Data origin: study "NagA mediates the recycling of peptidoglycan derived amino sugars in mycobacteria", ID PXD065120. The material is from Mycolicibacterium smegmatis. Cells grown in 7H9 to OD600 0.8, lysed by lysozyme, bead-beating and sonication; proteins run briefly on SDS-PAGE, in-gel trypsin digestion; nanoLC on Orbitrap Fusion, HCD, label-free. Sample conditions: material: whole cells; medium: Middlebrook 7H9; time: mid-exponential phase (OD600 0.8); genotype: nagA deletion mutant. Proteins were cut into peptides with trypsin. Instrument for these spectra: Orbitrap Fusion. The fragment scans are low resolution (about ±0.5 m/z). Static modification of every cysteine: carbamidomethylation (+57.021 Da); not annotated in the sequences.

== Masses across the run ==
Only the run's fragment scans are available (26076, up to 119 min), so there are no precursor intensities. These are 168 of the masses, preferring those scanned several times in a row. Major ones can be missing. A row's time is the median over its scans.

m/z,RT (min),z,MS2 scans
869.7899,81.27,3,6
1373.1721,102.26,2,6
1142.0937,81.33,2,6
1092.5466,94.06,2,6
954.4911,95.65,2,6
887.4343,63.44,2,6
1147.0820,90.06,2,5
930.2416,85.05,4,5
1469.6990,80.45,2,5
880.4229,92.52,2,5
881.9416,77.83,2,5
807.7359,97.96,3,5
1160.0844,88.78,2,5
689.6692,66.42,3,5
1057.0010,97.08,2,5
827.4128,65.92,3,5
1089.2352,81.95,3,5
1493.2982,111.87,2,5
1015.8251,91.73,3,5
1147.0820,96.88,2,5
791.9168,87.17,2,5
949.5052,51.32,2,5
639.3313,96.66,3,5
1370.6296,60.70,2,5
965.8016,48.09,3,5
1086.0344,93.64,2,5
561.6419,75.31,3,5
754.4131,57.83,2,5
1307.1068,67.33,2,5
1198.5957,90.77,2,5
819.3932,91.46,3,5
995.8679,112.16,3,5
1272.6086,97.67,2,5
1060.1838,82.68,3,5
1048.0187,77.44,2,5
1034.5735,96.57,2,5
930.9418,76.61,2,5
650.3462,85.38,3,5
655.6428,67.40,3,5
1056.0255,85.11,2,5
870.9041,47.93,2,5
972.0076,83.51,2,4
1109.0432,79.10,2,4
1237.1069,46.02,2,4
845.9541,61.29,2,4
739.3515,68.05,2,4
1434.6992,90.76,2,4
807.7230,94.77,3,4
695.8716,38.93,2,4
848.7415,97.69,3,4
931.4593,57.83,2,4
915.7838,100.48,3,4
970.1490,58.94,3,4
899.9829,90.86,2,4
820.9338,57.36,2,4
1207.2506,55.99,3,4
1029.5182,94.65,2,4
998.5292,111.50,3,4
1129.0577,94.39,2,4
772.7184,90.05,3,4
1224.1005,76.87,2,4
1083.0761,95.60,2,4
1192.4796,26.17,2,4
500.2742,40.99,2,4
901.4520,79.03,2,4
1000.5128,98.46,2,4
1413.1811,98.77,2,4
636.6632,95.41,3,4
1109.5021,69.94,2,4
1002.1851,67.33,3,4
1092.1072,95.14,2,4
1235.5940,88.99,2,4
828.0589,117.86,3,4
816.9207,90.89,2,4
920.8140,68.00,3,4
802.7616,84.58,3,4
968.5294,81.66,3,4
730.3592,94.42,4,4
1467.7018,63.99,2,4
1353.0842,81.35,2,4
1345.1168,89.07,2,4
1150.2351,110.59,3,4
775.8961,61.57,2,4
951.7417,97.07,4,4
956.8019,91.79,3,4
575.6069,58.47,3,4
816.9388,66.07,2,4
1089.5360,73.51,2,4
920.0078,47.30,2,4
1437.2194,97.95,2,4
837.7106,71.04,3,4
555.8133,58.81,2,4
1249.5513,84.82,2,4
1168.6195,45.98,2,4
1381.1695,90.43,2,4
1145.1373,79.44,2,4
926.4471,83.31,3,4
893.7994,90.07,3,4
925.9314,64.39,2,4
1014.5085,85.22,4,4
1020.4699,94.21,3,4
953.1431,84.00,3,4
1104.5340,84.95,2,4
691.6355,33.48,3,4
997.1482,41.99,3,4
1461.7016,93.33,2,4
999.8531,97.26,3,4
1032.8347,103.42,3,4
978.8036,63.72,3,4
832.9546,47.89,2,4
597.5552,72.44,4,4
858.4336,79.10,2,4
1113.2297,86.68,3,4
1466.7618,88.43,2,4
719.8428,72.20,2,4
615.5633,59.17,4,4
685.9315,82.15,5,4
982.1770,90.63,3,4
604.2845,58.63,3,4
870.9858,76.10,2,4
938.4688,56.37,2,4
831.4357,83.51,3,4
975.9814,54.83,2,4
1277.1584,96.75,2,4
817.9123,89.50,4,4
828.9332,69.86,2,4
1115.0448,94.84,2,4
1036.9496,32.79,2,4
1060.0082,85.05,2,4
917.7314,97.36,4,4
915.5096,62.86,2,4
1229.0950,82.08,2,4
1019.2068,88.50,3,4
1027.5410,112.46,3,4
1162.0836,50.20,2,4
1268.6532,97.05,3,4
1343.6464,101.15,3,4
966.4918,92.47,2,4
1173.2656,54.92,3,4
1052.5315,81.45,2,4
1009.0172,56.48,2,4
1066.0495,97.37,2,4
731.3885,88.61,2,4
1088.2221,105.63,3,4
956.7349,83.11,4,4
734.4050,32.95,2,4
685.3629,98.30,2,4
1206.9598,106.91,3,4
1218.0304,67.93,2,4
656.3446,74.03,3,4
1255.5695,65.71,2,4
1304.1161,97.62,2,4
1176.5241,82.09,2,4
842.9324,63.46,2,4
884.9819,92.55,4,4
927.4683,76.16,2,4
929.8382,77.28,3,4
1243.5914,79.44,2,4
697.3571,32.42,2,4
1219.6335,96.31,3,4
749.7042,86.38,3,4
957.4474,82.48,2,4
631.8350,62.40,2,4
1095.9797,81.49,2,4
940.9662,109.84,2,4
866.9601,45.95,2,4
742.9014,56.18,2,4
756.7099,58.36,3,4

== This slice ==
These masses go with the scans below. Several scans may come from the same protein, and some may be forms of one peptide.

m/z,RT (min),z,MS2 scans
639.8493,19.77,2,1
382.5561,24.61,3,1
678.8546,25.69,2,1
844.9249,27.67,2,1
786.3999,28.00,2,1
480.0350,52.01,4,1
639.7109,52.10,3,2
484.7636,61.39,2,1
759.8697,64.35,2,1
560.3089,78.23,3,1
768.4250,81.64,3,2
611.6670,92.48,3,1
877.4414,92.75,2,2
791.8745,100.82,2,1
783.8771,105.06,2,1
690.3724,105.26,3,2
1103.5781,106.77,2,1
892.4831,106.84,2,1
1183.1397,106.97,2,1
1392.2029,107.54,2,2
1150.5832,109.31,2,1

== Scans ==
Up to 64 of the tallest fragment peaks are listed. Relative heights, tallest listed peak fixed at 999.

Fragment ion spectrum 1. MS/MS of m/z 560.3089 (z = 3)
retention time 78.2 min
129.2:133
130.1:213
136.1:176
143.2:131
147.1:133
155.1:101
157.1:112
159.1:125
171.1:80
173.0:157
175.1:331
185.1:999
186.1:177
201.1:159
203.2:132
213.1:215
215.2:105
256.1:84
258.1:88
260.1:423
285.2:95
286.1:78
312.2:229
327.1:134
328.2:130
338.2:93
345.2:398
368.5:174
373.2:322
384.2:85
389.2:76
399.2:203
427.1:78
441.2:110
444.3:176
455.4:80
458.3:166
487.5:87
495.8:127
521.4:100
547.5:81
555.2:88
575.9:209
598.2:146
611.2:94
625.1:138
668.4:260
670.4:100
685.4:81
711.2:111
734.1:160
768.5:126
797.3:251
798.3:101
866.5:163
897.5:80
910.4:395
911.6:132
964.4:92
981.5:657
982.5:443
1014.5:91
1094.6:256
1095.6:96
Rank 1: IVSDGLIALENLEHR - almost certain
Source protein: Ferredoxin-dependent glutamate synthase 1 (MSMEG_3225, A0QXA1)
Marked peaks: 157.1 [y1-H2O] | 175.1 [y1] | 185.1 [a2] | 213.1 [b2] | 312.2 [y2] | 399.2 [y6++] | 441.2 [y3] | 444.3 [a5] | 668.4 [y5] | 734.1 [y13++] | 797.3 [y6] | 798.3 [y6 isotope] | 910.4 [y7] | 911.6 [y7 isotope] | 964.4 [y8-NH3] | 981.5 [y8] | 982.5 [y8 isotope] | 1094.6 [y9] | 1095.6 [y9 isotope]

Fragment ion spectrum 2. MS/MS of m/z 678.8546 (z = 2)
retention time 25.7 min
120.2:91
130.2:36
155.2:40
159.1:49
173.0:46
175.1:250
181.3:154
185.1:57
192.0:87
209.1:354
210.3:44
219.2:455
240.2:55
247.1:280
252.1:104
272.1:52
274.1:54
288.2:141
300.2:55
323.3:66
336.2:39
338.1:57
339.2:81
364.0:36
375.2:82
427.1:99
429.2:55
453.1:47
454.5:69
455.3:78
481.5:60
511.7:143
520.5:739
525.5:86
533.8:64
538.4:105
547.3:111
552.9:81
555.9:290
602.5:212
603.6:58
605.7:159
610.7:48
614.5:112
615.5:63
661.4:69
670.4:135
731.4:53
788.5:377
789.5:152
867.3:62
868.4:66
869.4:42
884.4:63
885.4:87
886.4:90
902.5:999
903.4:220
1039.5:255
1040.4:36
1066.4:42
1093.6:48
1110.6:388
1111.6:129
Rank 1: FVAHNGEINTVR - almost certain
Source protein: Ferredoxin-dependent glutamate synthase 1 (MSMEG_3225, A0QXA1)
Marked peaks: 175.1 [y1] | 219.2 [a2] | 247.1 [b2] | 274.1 [y2] | 300.2 [b3-H2O] | 375.2 [y3] | 455.3 [b4] | 520.5 [y9++] | 555.9 [y10++] | 602.5 [y5] | 603.6 [y5 isotope] | 605.7 [y11++] | 731.4 [y6] | 788.5 [y7] | 789.5 [y7 isotope] | 868.4 [b8] | 869.4 [b8 isotope] | 884.4 [y8-H2O] | 885.4 [y8-NH3] | 902.5 [y8] | 903.4 [y8 isotope] | 1039.5 [y9] | 1040.4 [y9 isotope] | 1093.6 [y10-NH3] | 1110.6 [y10] | 1111.6 [y10 isotope]

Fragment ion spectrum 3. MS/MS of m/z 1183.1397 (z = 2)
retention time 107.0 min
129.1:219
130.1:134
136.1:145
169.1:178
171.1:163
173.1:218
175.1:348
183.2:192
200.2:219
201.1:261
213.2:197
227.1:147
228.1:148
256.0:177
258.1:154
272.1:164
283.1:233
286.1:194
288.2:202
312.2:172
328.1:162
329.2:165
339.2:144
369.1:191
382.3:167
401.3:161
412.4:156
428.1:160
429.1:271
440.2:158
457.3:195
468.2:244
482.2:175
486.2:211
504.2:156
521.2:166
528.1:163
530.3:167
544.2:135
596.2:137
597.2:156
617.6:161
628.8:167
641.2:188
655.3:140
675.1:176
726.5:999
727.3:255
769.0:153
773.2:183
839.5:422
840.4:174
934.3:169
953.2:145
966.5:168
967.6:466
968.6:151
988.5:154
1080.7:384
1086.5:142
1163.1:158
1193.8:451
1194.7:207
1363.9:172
Rank 1: GAAGAEASSGDGAGILIQLPVELLR - almost certain
Source protein: Ferredoxin-dependent glutamate synthase 1 (MSMEG_3225, A0QXA1)
Marked peaks: 129.1 [b2] | 175.1 [y1] | 200.2 [b3] | 288.2 [y2] | 328.1 [b5] | 401.3 [y3] | 457.3 [b6] | 528.1 [b7] | 530.3 [y4] | 597.2 [b8-H2O] | 726.5 [y6] | 727.3 [y6 isotope] | 839.5 [y7] | 840.4 [y7 isotope] | 967.6 [y8] | 968.6 [y8 isotope] | 1080.7 [y9] | 1193.8 [y10] | 1194.7 [y10 isotope] | 1363.9 [y12]

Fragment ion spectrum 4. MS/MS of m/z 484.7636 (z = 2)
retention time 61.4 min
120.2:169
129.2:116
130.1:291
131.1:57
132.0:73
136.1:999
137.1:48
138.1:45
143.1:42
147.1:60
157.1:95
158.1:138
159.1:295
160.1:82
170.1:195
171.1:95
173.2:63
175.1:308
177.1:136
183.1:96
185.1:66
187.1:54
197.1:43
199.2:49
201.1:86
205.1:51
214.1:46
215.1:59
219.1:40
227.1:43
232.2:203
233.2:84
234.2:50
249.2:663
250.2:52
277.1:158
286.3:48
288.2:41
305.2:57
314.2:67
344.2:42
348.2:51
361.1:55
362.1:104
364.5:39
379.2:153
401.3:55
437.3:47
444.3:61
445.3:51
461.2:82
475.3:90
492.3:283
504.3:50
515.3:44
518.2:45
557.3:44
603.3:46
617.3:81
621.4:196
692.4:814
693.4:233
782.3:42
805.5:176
Rank 1: YLAELGFR - almost certain
Source protein: Ferredoxin-dependent glutamate synthase 1 (MSMEG_3225, A0QXA1)
Marked peaks: 120.2 [Imm-F] | 157.1 [y1-H2O] | 158.1 [y1-NH3] | 175.1 [y1] | 249.2 [a2] | 277.1 [b2] | 305.2 [y2-NH3] | 348.2 [b3] | 361.1 [y3-H2O] | 362.1 [y3-NH3] | 379.2 [y3] | 475.3 [y4-NH3] | 492.3 [y4] | 603.3 [y5-H2O] | 621.4 [y5] | 692.4 [y6] | 693.4 [y6 isotope] | 805.5 [y7]

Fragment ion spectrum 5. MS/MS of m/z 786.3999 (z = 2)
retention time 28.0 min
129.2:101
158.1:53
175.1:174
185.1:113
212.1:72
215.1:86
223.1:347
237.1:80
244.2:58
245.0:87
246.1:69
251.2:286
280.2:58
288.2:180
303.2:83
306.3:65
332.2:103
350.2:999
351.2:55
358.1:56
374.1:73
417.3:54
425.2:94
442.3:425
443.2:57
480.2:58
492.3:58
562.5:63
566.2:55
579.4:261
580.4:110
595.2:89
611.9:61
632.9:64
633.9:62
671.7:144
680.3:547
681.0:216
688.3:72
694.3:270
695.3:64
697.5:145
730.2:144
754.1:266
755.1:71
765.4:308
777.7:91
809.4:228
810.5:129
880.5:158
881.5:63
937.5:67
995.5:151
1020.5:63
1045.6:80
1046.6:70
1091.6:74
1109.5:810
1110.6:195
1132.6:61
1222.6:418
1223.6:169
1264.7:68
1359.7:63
Rank 1: IVHINDDGEHPGLR - almost certain
Source protein: Ferredoxin-dependent glutamate synthase 1 (MSMEG_3225, A0QXA1)
Marked peaks: 158.1 [y1-NH3] | 175.1 [y1] | 185.1 [a2] | 288.2 [y2] | 332.2 [b3-H2O] | 350.2 [b3] | 351.2 [b3 isotope] | 425.2 [y4-NH3] | 442.3 [y4] | 443.2 [y4 isotope] | 579.4 [y5] | 580.4 [y5 isotope] | 611.9 [y11++] | 680.3 [y12++] | 730.2 [y13++] | 765.4 [y7] | 777.7 [parent-H2O++] | 880.5 [y8] | 881.5 [y8 isotope] | 995.5 [y9] | 1091.6 [y10-H2O] | 1109.5 [y10] | 1110.6 [y10 isotope] | 1222.6 [y11] | 1223.6 [y11 isotope] | 1359.7 [y12]

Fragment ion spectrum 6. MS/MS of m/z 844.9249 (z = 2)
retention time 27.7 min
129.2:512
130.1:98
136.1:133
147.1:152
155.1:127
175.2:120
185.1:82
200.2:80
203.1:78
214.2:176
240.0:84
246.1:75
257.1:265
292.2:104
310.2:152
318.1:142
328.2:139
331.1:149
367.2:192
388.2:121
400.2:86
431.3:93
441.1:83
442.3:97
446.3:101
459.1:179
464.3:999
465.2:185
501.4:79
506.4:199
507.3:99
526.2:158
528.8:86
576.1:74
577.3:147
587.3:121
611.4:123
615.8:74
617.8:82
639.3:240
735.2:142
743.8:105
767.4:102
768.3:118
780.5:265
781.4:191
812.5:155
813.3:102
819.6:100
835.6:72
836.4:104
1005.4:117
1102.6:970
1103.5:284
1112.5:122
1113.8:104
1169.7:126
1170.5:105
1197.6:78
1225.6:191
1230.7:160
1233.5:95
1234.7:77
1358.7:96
Rank 1: MAQGAKPGEGGQLPGYK - almost certain
Source protein: Ferredoxin-dependent glutamate synthase 1 (MSMEG_3225, A0QXA1)
Marked peaks: 129.2 [y1-H2O] | 136.1 [Imm-Y] | 147.1 [y1] | 175.2 [a2] | 185.1 [b2-H2O] | 203.1 [b2] | 292.2 [y2-H2O] | 310.2 [y2] | 331.1 [b3] | 367.2 [y3] | 388.2 [b4] | 431.3 [a5] | 441.1 [b5-H2O] | 446.3 [y4-H2O] | 459.1 [b5] | 464.3 [y4] | 465.2 [y4 isotope] | 577.3 [y5] | 587.3 [b6] | 615.8 [y12++] | 743.8 [y15++] | 1005.4 [y10] | 1102.6 [y11] | 1103.5 [y11 isotope] | 1112.5 [b12] | 1197.6 [a13] | 1225.6 [b13] | 1230.7 [y12] | 1358.7 [y14]

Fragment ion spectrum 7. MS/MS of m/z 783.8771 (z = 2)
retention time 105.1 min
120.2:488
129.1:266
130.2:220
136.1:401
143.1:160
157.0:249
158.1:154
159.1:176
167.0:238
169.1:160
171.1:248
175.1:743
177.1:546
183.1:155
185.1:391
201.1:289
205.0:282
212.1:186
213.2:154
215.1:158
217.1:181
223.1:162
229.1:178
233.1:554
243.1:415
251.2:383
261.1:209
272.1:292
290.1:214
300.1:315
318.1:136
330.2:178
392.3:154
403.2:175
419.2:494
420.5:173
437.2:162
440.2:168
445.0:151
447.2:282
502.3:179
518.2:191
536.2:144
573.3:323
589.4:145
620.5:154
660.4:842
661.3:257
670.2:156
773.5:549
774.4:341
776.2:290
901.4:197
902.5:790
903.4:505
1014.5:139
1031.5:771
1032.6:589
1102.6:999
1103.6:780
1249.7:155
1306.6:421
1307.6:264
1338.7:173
Rank 1: EMGFAEELSAVLDR - almost certain
Source protein: tRNA adenosine deaminase (MSMEI_6162, I7GFN1)
Marked peaks: 120.2 [Imm-F] | 157.0 [y1-H2O] | 175.1 [y1] | 233.1 [a2] | 243.1 [b2-H2O] | 261.1 [b2] | 272.1 [y2-H2O] | 290.1 [y2 or a3] | 300.1 [b3-H2O] | 318.1 [b3] | 403.2 [y3] | 437.2 [a4] | 447.2 [b4-H2O] | 502.3 [y4] | 518.2 [b5-H2O] | 536.2 [b5] | 573.3 [y5] | 660.4 [y6] | 661.3 [y6 isotope] | 773.5 [y7] | 774.4 [y7 isotope] | 902.5 [y8] | 903.4 [y8 isotope] | 1014.5 [y9-NH3] | 1031.5 [y9] | 1032.6 [y9 isotope] | 1102.6 [y10] | 1103.6 [y10 isotope] | 1249.7 [y11] | 1306.6 [y12] | 1307.6 [y12 isotope]

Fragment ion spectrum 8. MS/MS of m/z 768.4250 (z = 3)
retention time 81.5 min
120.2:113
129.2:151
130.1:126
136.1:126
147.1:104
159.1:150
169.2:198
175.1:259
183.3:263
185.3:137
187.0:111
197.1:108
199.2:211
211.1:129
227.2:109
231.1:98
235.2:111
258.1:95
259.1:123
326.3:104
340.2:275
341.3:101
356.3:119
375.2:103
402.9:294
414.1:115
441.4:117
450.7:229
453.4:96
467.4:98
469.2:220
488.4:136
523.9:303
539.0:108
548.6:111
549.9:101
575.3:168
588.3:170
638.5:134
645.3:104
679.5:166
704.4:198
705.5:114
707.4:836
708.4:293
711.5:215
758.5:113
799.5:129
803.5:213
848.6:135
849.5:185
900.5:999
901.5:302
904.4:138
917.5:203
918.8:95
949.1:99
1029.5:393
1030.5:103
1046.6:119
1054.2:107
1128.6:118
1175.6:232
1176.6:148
Rank 1: TGVRPPVPLEEVEPVESIVTR - almost certain
Source protein: Ferredoxin-dependent glutamate synthase 1 (MSMEG_3225, A0QXA1)
Marked peaks: 159.1 [b2] | 175.1 [y1] | 258.1 [b3] | 259.1 [y2-NH3] | 375.2 [y3] | 402.9 [b8++] | 414.1 [b4] | 488.4 [y4] | 523.9 [b10++] | 575.3 [y5] | 588.3 [b11++] | 704.4 [y6] | 705.5 [y6 isotope] | 707.4 [b7] | 708.4 [b7 isotope] | 803.5 [y7] | 848.6 [y15++] | 900.5 [y8] | 901.5 [y8 isotope] | 917.5 [b9] | 1029.5 [y9] | 1030.5 [y9 isotope] | 1046.6 [b10] | 1128.6 [y10] | 1175.6 [b11] | 1176.6 [b11 isotope]

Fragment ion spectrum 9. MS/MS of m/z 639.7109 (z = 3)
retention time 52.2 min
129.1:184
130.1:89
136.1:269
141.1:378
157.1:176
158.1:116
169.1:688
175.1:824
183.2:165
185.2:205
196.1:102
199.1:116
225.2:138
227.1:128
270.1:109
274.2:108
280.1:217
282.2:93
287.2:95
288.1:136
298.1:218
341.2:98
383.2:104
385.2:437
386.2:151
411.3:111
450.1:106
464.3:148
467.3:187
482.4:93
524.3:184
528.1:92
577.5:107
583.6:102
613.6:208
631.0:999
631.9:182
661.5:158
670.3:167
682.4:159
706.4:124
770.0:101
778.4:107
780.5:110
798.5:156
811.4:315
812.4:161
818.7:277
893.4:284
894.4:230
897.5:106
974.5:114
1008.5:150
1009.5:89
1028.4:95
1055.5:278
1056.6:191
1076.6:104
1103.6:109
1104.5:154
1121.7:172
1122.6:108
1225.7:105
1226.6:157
Rank 1: APIPSLLAVSAVHHHLVR - almost certain
Source protein: Ferredoxin-dependent glutamate synthase 1 (MSMEG_3225, A0QXA1)
Marked peaks: 141.1 [a2] | 157.1 [y1-H2O] | 169.1 [b2] | 175.1 [y1] | 274.2 [y2] | 282.2 [b3] | 524.3 [y4] | 613.6 [y11++] | 661.5 [y5] | 670.3 [y12++] | 770.0 [y14++] | 780.5 [y6-H2O] | 798.5 [y6] | 818.7 [y15++] | 897.5 [y7] | 1055.5 [y9] | 1056.6 [y9 isotope] | 1225.7 [y11]

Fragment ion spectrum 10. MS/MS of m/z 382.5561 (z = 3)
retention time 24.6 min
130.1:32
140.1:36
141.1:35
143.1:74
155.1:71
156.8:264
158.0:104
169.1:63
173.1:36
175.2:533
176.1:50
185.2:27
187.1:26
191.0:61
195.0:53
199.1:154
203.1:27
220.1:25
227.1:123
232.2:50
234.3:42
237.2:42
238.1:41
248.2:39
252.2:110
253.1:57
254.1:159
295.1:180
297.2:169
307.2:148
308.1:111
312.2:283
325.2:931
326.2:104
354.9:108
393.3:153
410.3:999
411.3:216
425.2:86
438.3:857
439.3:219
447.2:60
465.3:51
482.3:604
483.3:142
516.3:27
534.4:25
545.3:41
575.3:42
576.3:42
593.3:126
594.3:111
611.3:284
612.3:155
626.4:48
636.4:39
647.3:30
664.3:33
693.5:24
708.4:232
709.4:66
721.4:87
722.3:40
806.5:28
Rank 1: RPALPEGIHR - almost certain
Source protein: Holo-[acyl-carrier-protein] synthase (acpS, A0R1H6)
Marked peaks: 156.8 [y2++] | 158.0 [y1-NH3] | 175.2 [y1] | 254.1 [b2] | 295.1 [y2-NH3] | 297.2 [a3] | 307.2 [b3-H2O] | 312.2 [y2] | 325.2 [b3] | 354.9 [y6++] | 410.3 [a4] | 425.2 [y3] | 438.3 [b4] | 439.3 [b4 isotope] | 465.3 [y4-NH3] | 482.3 [y4] | 483.3 [y4 isotope] | 593.3 [y5-H2O] | 611.3 [y5] | 664.3 [b6] | 708.4 [y6] | 709.4 [y6 isotope] | 721.4 [b7] | 722.3 [b7 isotope]

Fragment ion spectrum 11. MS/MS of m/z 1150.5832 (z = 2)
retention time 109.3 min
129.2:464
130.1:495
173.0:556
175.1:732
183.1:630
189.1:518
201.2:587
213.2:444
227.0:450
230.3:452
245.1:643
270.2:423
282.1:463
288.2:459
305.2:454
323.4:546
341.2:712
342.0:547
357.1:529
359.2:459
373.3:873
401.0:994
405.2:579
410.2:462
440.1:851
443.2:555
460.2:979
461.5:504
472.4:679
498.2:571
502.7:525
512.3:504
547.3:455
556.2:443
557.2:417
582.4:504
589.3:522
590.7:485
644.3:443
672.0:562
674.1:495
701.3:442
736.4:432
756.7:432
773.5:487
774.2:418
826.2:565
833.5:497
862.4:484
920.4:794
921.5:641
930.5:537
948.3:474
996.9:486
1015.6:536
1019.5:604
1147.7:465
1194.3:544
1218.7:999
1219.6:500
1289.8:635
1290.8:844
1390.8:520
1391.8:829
Rank 1: MGISTVASYTAAQVFEAIGLDR - almost certain
Source protein: Ferredoxin-dependent glutamate synthase 1 (MSMEG_3225, A0QXA1)
Marked peaks: 175.1 [y1] | 189.1 [b2] | 460.2 [y4] | 589.3 [b6] | 644.3 [y6] | 773.5 [y7] | 920.4 [y8] | 1019.5 [y9] | 1147.7 [y10] | 1218.7 [y11] | 1219.6 [y11 isotope] | 1289.8 [y12] | 1390.8 [y13]

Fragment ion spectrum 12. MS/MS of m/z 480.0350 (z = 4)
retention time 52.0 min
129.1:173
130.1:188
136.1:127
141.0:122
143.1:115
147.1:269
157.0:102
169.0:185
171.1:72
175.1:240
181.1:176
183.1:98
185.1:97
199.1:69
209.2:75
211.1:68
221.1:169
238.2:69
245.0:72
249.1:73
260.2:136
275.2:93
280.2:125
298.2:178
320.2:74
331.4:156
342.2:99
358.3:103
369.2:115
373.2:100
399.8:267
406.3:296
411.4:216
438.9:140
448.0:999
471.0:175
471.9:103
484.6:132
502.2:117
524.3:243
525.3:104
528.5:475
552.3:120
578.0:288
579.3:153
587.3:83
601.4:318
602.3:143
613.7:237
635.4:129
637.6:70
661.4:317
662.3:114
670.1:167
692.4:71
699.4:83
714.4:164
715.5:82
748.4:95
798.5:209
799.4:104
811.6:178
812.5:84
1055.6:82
The same neutral mass as scan 9, in a different charge state and at about the same time. Shared peaks include that scan's b2, y1, y4, y5, y6, y9, y11++ and y12++.
Rank 1: APIPSLLAVSAVHHHLVR - almost certain
Source protein: Ferredoxin-dependent glutamate synthase 1 (MSMEG_3225, A0QXA1)
Marked peaks: 169.0 [b2] | 175.1 [y1] | 331.4 [y5++] | 399.8 [y6++] | 524.3 [y4] | 525.3 [y4 isotope] | 528.5 [y9++] | 578.0 [y10++] | 579.3 [b6] | 613.7 [y11++] | 661.4 [y5] | 662.3 [y5 isotope] | 670.1 [y12++] | 692.4 [b7] | 798.5 [y6] | 799.4 [y6 isotope] | 1055.6 [y9]

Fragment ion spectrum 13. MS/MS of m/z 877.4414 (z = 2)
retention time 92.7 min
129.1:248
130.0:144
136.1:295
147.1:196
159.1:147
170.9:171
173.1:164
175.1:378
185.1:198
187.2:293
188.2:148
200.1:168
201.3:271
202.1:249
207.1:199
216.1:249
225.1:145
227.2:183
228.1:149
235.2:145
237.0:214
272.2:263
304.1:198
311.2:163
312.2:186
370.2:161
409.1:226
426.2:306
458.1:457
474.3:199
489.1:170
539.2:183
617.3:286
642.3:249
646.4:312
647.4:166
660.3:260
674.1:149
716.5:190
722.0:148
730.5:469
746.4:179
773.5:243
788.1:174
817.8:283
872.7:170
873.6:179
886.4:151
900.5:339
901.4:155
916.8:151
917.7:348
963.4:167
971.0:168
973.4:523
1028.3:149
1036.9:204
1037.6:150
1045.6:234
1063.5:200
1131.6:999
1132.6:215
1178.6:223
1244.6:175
Rank 1: YTGSTLGTSLLSDWPR - almost certain
Source protein: Ferredoxin-dependent glutamate synthase 1 (MSMEG_3225, A0QXA1)
Marked peaks: 159.1 [Imm-W] | 175.1 [y1] | 237.0 [a2] | 272.2 [y2] | 304.1 [b3-H2O] | 409.1 [b4] | 458.1 [y3] | 660.3 [y5] | 773.5 [y6] | 886.4 [y7] | 963.4 [b10-H2O] | 973.4 [y8] | 1131.6 [y10] | 1132.6 [y10 isotope] | 1244.6 [y11]

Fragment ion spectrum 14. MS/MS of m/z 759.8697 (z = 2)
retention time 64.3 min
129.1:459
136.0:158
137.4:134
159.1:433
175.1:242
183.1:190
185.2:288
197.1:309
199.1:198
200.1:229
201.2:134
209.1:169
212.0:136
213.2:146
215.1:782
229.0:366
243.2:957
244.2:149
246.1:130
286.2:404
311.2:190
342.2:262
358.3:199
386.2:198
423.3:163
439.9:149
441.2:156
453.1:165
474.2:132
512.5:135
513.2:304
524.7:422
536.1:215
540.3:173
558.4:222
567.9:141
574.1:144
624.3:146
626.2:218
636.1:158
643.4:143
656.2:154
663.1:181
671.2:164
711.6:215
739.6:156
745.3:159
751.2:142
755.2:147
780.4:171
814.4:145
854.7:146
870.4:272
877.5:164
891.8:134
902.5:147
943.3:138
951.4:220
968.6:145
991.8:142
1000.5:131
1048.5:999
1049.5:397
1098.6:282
Rank 1: ELVEPGDNELFEK - almost certain
Source protein: Isochorismatase hydrolase (MSMEI_4292, I7FPW5)
Marked peaks: 129.1 [y1-H2O] | 215.1 [a2] | 243.2 [b2] | 342.2 [b3] | 423.3 [y3] | 524.7 [y9++] | 540.3 [a5] | 751.2 [parent-H2O++] | 951.4 [y8] | 1048.5 [y9] | 1049.5 [y9 isotope]

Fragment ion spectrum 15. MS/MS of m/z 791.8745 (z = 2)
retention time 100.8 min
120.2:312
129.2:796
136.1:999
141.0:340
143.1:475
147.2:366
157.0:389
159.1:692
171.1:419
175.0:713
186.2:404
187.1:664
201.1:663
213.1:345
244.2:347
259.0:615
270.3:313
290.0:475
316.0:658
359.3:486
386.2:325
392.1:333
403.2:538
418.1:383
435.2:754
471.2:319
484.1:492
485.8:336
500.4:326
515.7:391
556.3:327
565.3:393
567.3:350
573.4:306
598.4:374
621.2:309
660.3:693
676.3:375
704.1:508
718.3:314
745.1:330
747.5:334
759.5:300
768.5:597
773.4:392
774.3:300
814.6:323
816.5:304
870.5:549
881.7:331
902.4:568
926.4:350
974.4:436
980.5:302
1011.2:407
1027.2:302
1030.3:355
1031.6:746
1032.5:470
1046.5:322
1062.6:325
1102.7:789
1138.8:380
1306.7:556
Compared with scan 7, this peptide measures about 15.99 Da heavier. Shared peaks include that scan's y3, y5, y6, y7, y8, y9, y10 and y12.
Rank 1: EM(+15.99)GFAEELSAVLDR - almost certain
Source protein: tRNA adenosine deaminase (MSMEI_6162, I7GFN1)
Marked peaks: 120.2 [Imm-F] | 157.0 [y1-H2O] | 175.0 [y1] | 290.0 [y2] | 316.0 [b3-H2O] | 403.2 [y3] | 573.4 [y5] | 660.3 [y6] | 773.4 [y7] | 902.4 [y8] | 1031.6 [y9] | 1032.5 [y9 isotope] | 1102.7 [y10] | 1306.7 [y12]

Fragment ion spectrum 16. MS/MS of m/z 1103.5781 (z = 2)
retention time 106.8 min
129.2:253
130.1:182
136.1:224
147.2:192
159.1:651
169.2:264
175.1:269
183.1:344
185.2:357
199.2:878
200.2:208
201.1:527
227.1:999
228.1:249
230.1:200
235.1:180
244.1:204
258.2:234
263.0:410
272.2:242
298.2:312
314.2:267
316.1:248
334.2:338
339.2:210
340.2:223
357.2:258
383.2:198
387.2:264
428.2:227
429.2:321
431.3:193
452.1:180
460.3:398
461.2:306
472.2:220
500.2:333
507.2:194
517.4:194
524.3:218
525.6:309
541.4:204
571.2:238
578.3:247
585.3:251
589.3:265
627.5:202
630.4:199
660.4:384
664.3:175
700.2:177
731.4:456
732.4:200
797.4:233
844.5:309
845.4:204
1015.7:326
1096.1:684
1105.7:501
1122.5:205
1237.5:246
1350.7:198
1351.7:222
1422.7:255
Rank 1: LLLSDATAALDYDIAAEALEK - almost certain
Source protein: tRNA adenosine deaminase (MSMEI_6162, I7GFN1)
Marked peaks: 129.2 [y1-H2O] | 136.1 [Imm-Y] | 147.2 [y1] | 199.2 [a2] | 227.1 [b2] | 258.2 [y2-H2O] | 340.2 [b3] | 460.3 [y4] | 524.3 [b5-H2O] | 585.3 [a6] | 589.3 [y5] | 660.4 [y6] | 731.4 [y7] | 732.4 [y7 isotope] | 797.4 [y15++] | 844.5 [y8] | 845.4 [y8 isotope] | 1122.5 [y10] | 1237.5 [y11] | 1350.7 [y12]

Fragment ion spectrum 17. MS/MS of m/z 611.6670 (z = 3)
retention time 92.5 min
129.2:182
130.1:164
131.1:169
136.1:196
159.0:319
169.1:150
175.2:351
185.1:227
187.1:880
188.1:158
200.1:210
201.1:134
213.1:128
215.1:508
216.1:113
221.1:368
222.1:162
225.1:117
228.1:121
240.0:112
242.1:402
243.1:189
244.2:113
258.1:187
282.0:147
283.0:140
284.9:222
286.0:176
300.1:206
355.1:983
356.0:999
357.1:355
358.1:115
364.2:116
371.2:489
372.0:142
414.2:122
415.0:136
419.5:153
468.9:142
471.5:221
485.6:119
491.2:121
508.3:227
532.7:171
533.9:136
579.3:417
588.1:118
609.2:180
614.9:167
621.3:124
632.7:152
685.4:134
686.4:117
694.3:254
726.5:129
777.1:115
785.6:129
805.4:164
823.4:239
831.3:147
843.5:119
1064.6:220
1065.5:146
Rank 1: TLIQLAEGALEDAHPVR - almost certain
Source protein: Ferredoxin-dependent glutamate synthase 1 (MSMEG_3225, A0QXA1)
Marked peaks: 175.2 [y1] | 187.1 [a2] | 215.1 [b2] | 371.2 [y3] | 372.0 [y3 isotope] | 468.9 [y8++] | 508.3 [y4] | 532.7 [y10++] | 579.3 [y5] | 694.3 [y6] | 805.4 [y7-H2O] | 823.4 [y7] | 1064.6 [y10] | 1065.5 [y10 isotope]

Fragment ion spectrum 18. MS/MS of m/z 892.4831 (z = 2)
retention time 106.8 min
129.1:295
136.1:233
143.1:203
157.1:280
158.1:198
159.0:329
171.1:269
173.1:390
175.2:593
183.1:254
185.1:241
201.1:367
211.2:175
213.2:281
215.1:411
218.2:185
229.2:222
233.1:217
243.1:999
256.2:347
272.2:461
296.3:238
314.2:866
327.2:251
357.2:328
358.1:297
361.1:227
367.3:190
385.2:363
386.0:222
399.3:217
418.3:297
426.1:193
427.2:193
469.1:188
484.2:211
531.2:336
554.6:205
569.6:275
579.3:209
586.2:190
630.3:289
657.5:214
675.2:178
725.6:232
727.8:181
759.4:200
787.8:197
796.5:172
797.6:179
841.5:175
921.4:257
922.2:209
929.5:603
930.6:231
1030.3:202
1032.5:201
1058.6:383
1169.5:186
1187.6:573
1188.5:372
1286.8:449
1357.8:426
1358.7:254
Rank 1: IEAIAVEEGLEVLGWR - almost certain
Source protein: Ferredoxin-dependent glutamate synthase 1 (MSMEG_3225, A0QXA1)
Marked peaks: 157.1 [y1-H2O] | 159.0 [Imm-W] | 175.2 [y1] | 215.1 [a2] | 243.1 [b2] | 296.3 [b3-H2O] | 314.2 [b3] | 361.1 [y2] | 399.3 [a4] | 418.3 [y3] | 427.2 [b4] | 531.2 [y4] | 579.3 [b6-H2O] | 630.3 [y5] | 759.4 [y6] | 929.5 [y8] | 930.6 [y8 isotope] | 1058.6 [y9] | 1187.6 [y10] | 1188.5 [y10 isotope] | 1286.8 [y11] | 1357.8 [y12] | 1358.7 [y12 isotope]

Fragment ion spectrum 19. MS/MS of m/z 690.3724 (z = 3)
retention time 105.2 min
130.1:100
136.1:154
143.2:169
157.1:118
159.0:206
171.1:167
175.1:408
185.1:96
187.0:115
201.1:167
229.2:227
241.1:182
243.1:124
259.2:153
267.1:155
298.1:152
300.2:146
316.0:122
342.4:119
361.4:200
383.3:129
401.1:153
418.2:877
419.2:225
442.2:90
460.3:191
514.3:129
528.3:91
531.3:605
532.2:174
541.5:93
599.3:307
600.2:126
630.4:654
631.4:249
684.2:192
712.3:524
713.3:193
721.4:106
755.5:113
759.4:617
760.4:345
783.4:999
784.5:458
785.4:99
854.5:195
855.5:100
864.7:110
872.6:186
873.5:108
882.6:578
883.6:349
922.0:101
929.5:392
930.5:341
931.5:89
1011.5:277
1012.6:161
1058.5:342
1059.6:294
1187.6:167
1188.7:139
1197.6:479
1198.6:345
Relative to scan 18, this peptide measures about 285.14 Da heavier. The peaks in common include scan 18's y1, y3, y4, y5, y6, y8, y9 and y10. Shifted by that mass: scan 18's b2 to 528.3 (b4 here), b4 to 712.3 (b6 here).
Rank 1: ERIEAIAVEEGLEVLGWR - almost certain
Source protein: Ferredoxin-dependent glutamate synthase 1 (MSMEG_3225, A0QXA1)
Marked peaks: 157.1 [y1-H2O] | 159.0 [Imm-W] | 175.1 [y1] | 300.2 [b5++] | 418.2 [y3] | 419.2 [y3 isotope] | 514.3 [y4-NH3] | 528.3 [b4] | 531.3 [y4] | 532.2 [y4 isotope] | 599.3 [b5 or b11++] | 630.4 [y5] | 631.4 [y5 isotope] | 712.3 [b6] | 713.3 [b6 isotope] | 755.5 [a7] | 759.4 [y6] | 760.4 [y6 isotope] | 783.4 [b7] | 784.5 [b7 isotope] | 854.5 [y7-H2O or a8] | 872.6 [y7] | 873.5 [y7 isotope] | 882.6 [b8] | 883.6 [b8 isotope] | 929.5 [y8] | 1011.5 [b9] | 1012.6 [b9 isotope] | 1058.5 [y9] | 1187.6 [y10] | 1188.7 [y10 isotope] | 1197.6 [b11] | 1198.6 [b11 isotope]

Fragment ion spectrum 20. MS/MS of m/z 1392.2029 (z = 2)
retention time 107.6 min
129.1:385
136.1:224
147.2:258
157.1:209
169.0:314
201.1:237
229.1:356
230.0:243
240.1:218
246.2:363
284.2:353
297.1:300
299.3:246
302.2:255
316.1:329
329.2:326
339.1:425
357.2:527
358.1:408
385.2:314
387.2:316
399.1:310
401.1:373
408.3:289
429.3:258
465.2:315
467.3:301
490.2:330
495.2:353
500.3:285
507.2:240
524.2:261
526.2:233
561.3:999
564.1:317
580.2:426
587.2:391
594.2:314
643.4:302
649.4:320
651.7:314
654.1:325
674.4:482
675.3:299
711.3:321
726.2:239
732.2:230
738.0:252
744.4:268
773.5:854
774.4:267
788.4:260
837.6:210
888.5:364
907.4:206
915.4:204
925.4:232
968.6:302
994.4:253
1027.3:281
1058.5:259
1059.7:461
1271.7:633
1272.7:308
Rank 1: GVIDEYFTGTTSQLGGVGLDVLADEVK - highly likely
Source protein: Ferredoxin-dependent glutamate synthase 1 (MSMEG_3225, A0QXA1)
Marked peaks: 129.1 [a2] | 136.1 [Imm-Y] | 147.2 [y1] | 157.1 [b2] | 246.2 [y2] | 385.2 [b4] | 490.2 [y4] | 561.3 [y5] | 674.4 [y6] | 773.5 [y7] | 774.4 [y7 isotope] | 888.5 [y8] | 907.4 [b8-H2O] | 925.4 [b8] | 1058.5 [y10] | 1271.7 [y13] | 1272.7 [y13 isotope]

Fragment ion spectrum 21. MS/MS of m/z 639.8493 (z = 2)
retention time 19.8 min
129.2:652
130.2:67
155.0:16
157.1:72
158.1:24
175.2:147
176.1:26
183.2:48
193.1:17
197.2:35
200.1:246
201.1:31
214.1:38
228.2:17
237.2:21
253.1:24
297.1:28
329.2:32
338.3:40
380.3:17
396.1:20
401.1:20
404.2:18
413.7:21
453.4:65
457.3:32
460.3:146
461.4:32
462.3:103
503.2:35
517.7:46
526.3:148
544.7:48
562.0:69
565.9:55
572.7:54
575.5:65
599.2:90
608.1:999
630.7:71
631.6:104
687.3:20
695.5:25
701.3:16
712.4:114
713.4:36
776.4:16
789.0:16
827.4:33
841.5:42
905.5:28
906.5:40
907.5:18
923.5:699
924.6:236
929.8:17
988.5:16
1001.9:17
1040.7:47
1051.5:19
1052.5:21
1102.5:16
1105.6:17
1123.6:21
Rank 1: GVAKPNHDSVVR - almost certain
Source protein: Ferredoxin-dependent glutamate synthase 1 (MSMEG_3225, A0QXA1)
Marked peaks: 129.2 [a2] | 175.2 [y1] | 200.1 [a3] | 228.2 [b3] | 338.3 [b4-H2O] | 460.3 [y4] | 461.4 [y4 isotope] | 462.3 [y8++] | 526.3 [y9++] | 562.0 [y10++] | 575.5 [y5] | 631.6 [parent-NH3++] | 712.4 [y6] | 713.4 [y6 isotope] | 905.5 [y8-H2O] | 923.5 [y8] | 924.6 [y8 isotope] | 988.5 [b10-NH3]

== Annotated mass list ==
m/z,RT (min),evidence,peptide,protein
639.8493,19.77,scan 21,GVAKPNHDSVVR,Ferredoxin-dependent glutamate synthase 1 (A0QXA1)
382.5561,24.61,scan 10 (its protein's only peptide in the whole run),RPALPEGIHR,acpS (rests on one peptide)
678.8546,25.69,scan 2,FVAHNGEINTVR,Ferredoxin-dependent glutamate synthase 1 (A0QXA1)
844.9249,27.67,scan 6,MAQGAKPGEGGQLPGYK,Ferredoxin-dependent glutamate synthase 1 (A0QXA1)
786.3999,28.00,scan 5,IVHINDDGEHPGLR,Ferredoxin-dependent glutamate synthase 1 (A0QXA1)
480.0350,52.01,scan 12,APIPSLLAVSAVHHHLVR,Ferredoxin-dependent glutamate synthase 1 (A0QXA1)
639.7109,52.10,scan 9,APIPSLLAVSAVHHHLVR,Ferredoxin-dependent glutamate synthase 1 (A0QXA1)
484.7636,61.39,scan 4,YLAELGFR,Ferredoxin-dependent glutamate synthase 1 (A0QXA1)
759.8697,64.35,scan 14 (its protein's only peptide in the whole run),ELVEPGDNELFEK,Isochorismatase hydrolase (I7FPW5) (rests on one peptide)
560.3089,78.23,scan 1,IVSDGLIALENLEHR,Ferredoxin-dependent glutamate synthase 1 (A0QXA1)
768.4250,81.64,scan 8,TGVRPPVPLEEVEPVESIVTR,Ferredoxin-dependent glutamate synthase 1 (A0QXA1)
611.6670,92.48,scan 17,TLIQLAEGALEDAHPVR,Ferredoxin-dependent glutamate synthase 1 (A0QXA1)
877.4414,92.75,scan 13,YTGSTLGTSLLSDWPR,Ferredoxin-dependent glutamate synthase 1 (A0QXA1)
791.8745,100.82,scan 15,EM(+15.99)GFAEELSAVLDR,tRNA adenosine deaminase (I7GFN1)
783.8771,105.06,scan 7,EMGFAEELSAVLDR,tRNA adenosine deaminase (I7GFN1)
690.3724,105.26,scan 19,ERIEAIAVEEGLEVLGWR,Ferredoxin-dependent glutamate synthase 1 (A0QXA1)
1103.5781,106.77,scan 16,LLLSDATAALDYDIAAEALEK,tRNA adenosine deaminase (I7GFN1)
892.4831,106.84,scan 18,IEAIAVEEGLEVLGWR,Ferredoxin-dependent glutamate synthase 1 (A0QXA1)
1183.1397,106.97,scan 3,GAAGAEASSGDGAGILIQLPVELLR,Ferredoxin-dependent glutamate synthase 1 (A0QXA1)
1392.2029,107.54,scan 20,GVIDEYFTGTTSQLGGVGLDVLADEVK,Ferredoxin-dependent glutamate synthase 1 (A0QXA1)
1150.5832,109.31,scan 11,MGISTVASYTAAQVFEAIGLDR,Ferredoxin-dependent glutamate synthase 1 (A0QXA1)

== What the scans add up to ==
- Scans 1, 2, 3, 4, 5, 6, 8, 9, 11, 12, 13, 17, 18, 19, 20 and 21: 15 peptides of Ferredoxin-dependent glutamate synthase 1 (MSMEG_3225, A0QXA1). These scans cover residues 38-77, 114-131, 249-260, 456-467, 576-589, 640-657, 735-783, 864-884, 960-976, 1177-1184, 1247-1263 and 1463-1478 of its 1518 residues.
- Scans 7, 15 and 16: 2 peptides of tRNA adenosine deaminase (MSMEI_6162, I7GFN1). These scans cover residues 77-97 and 152-165 of its 168 residues.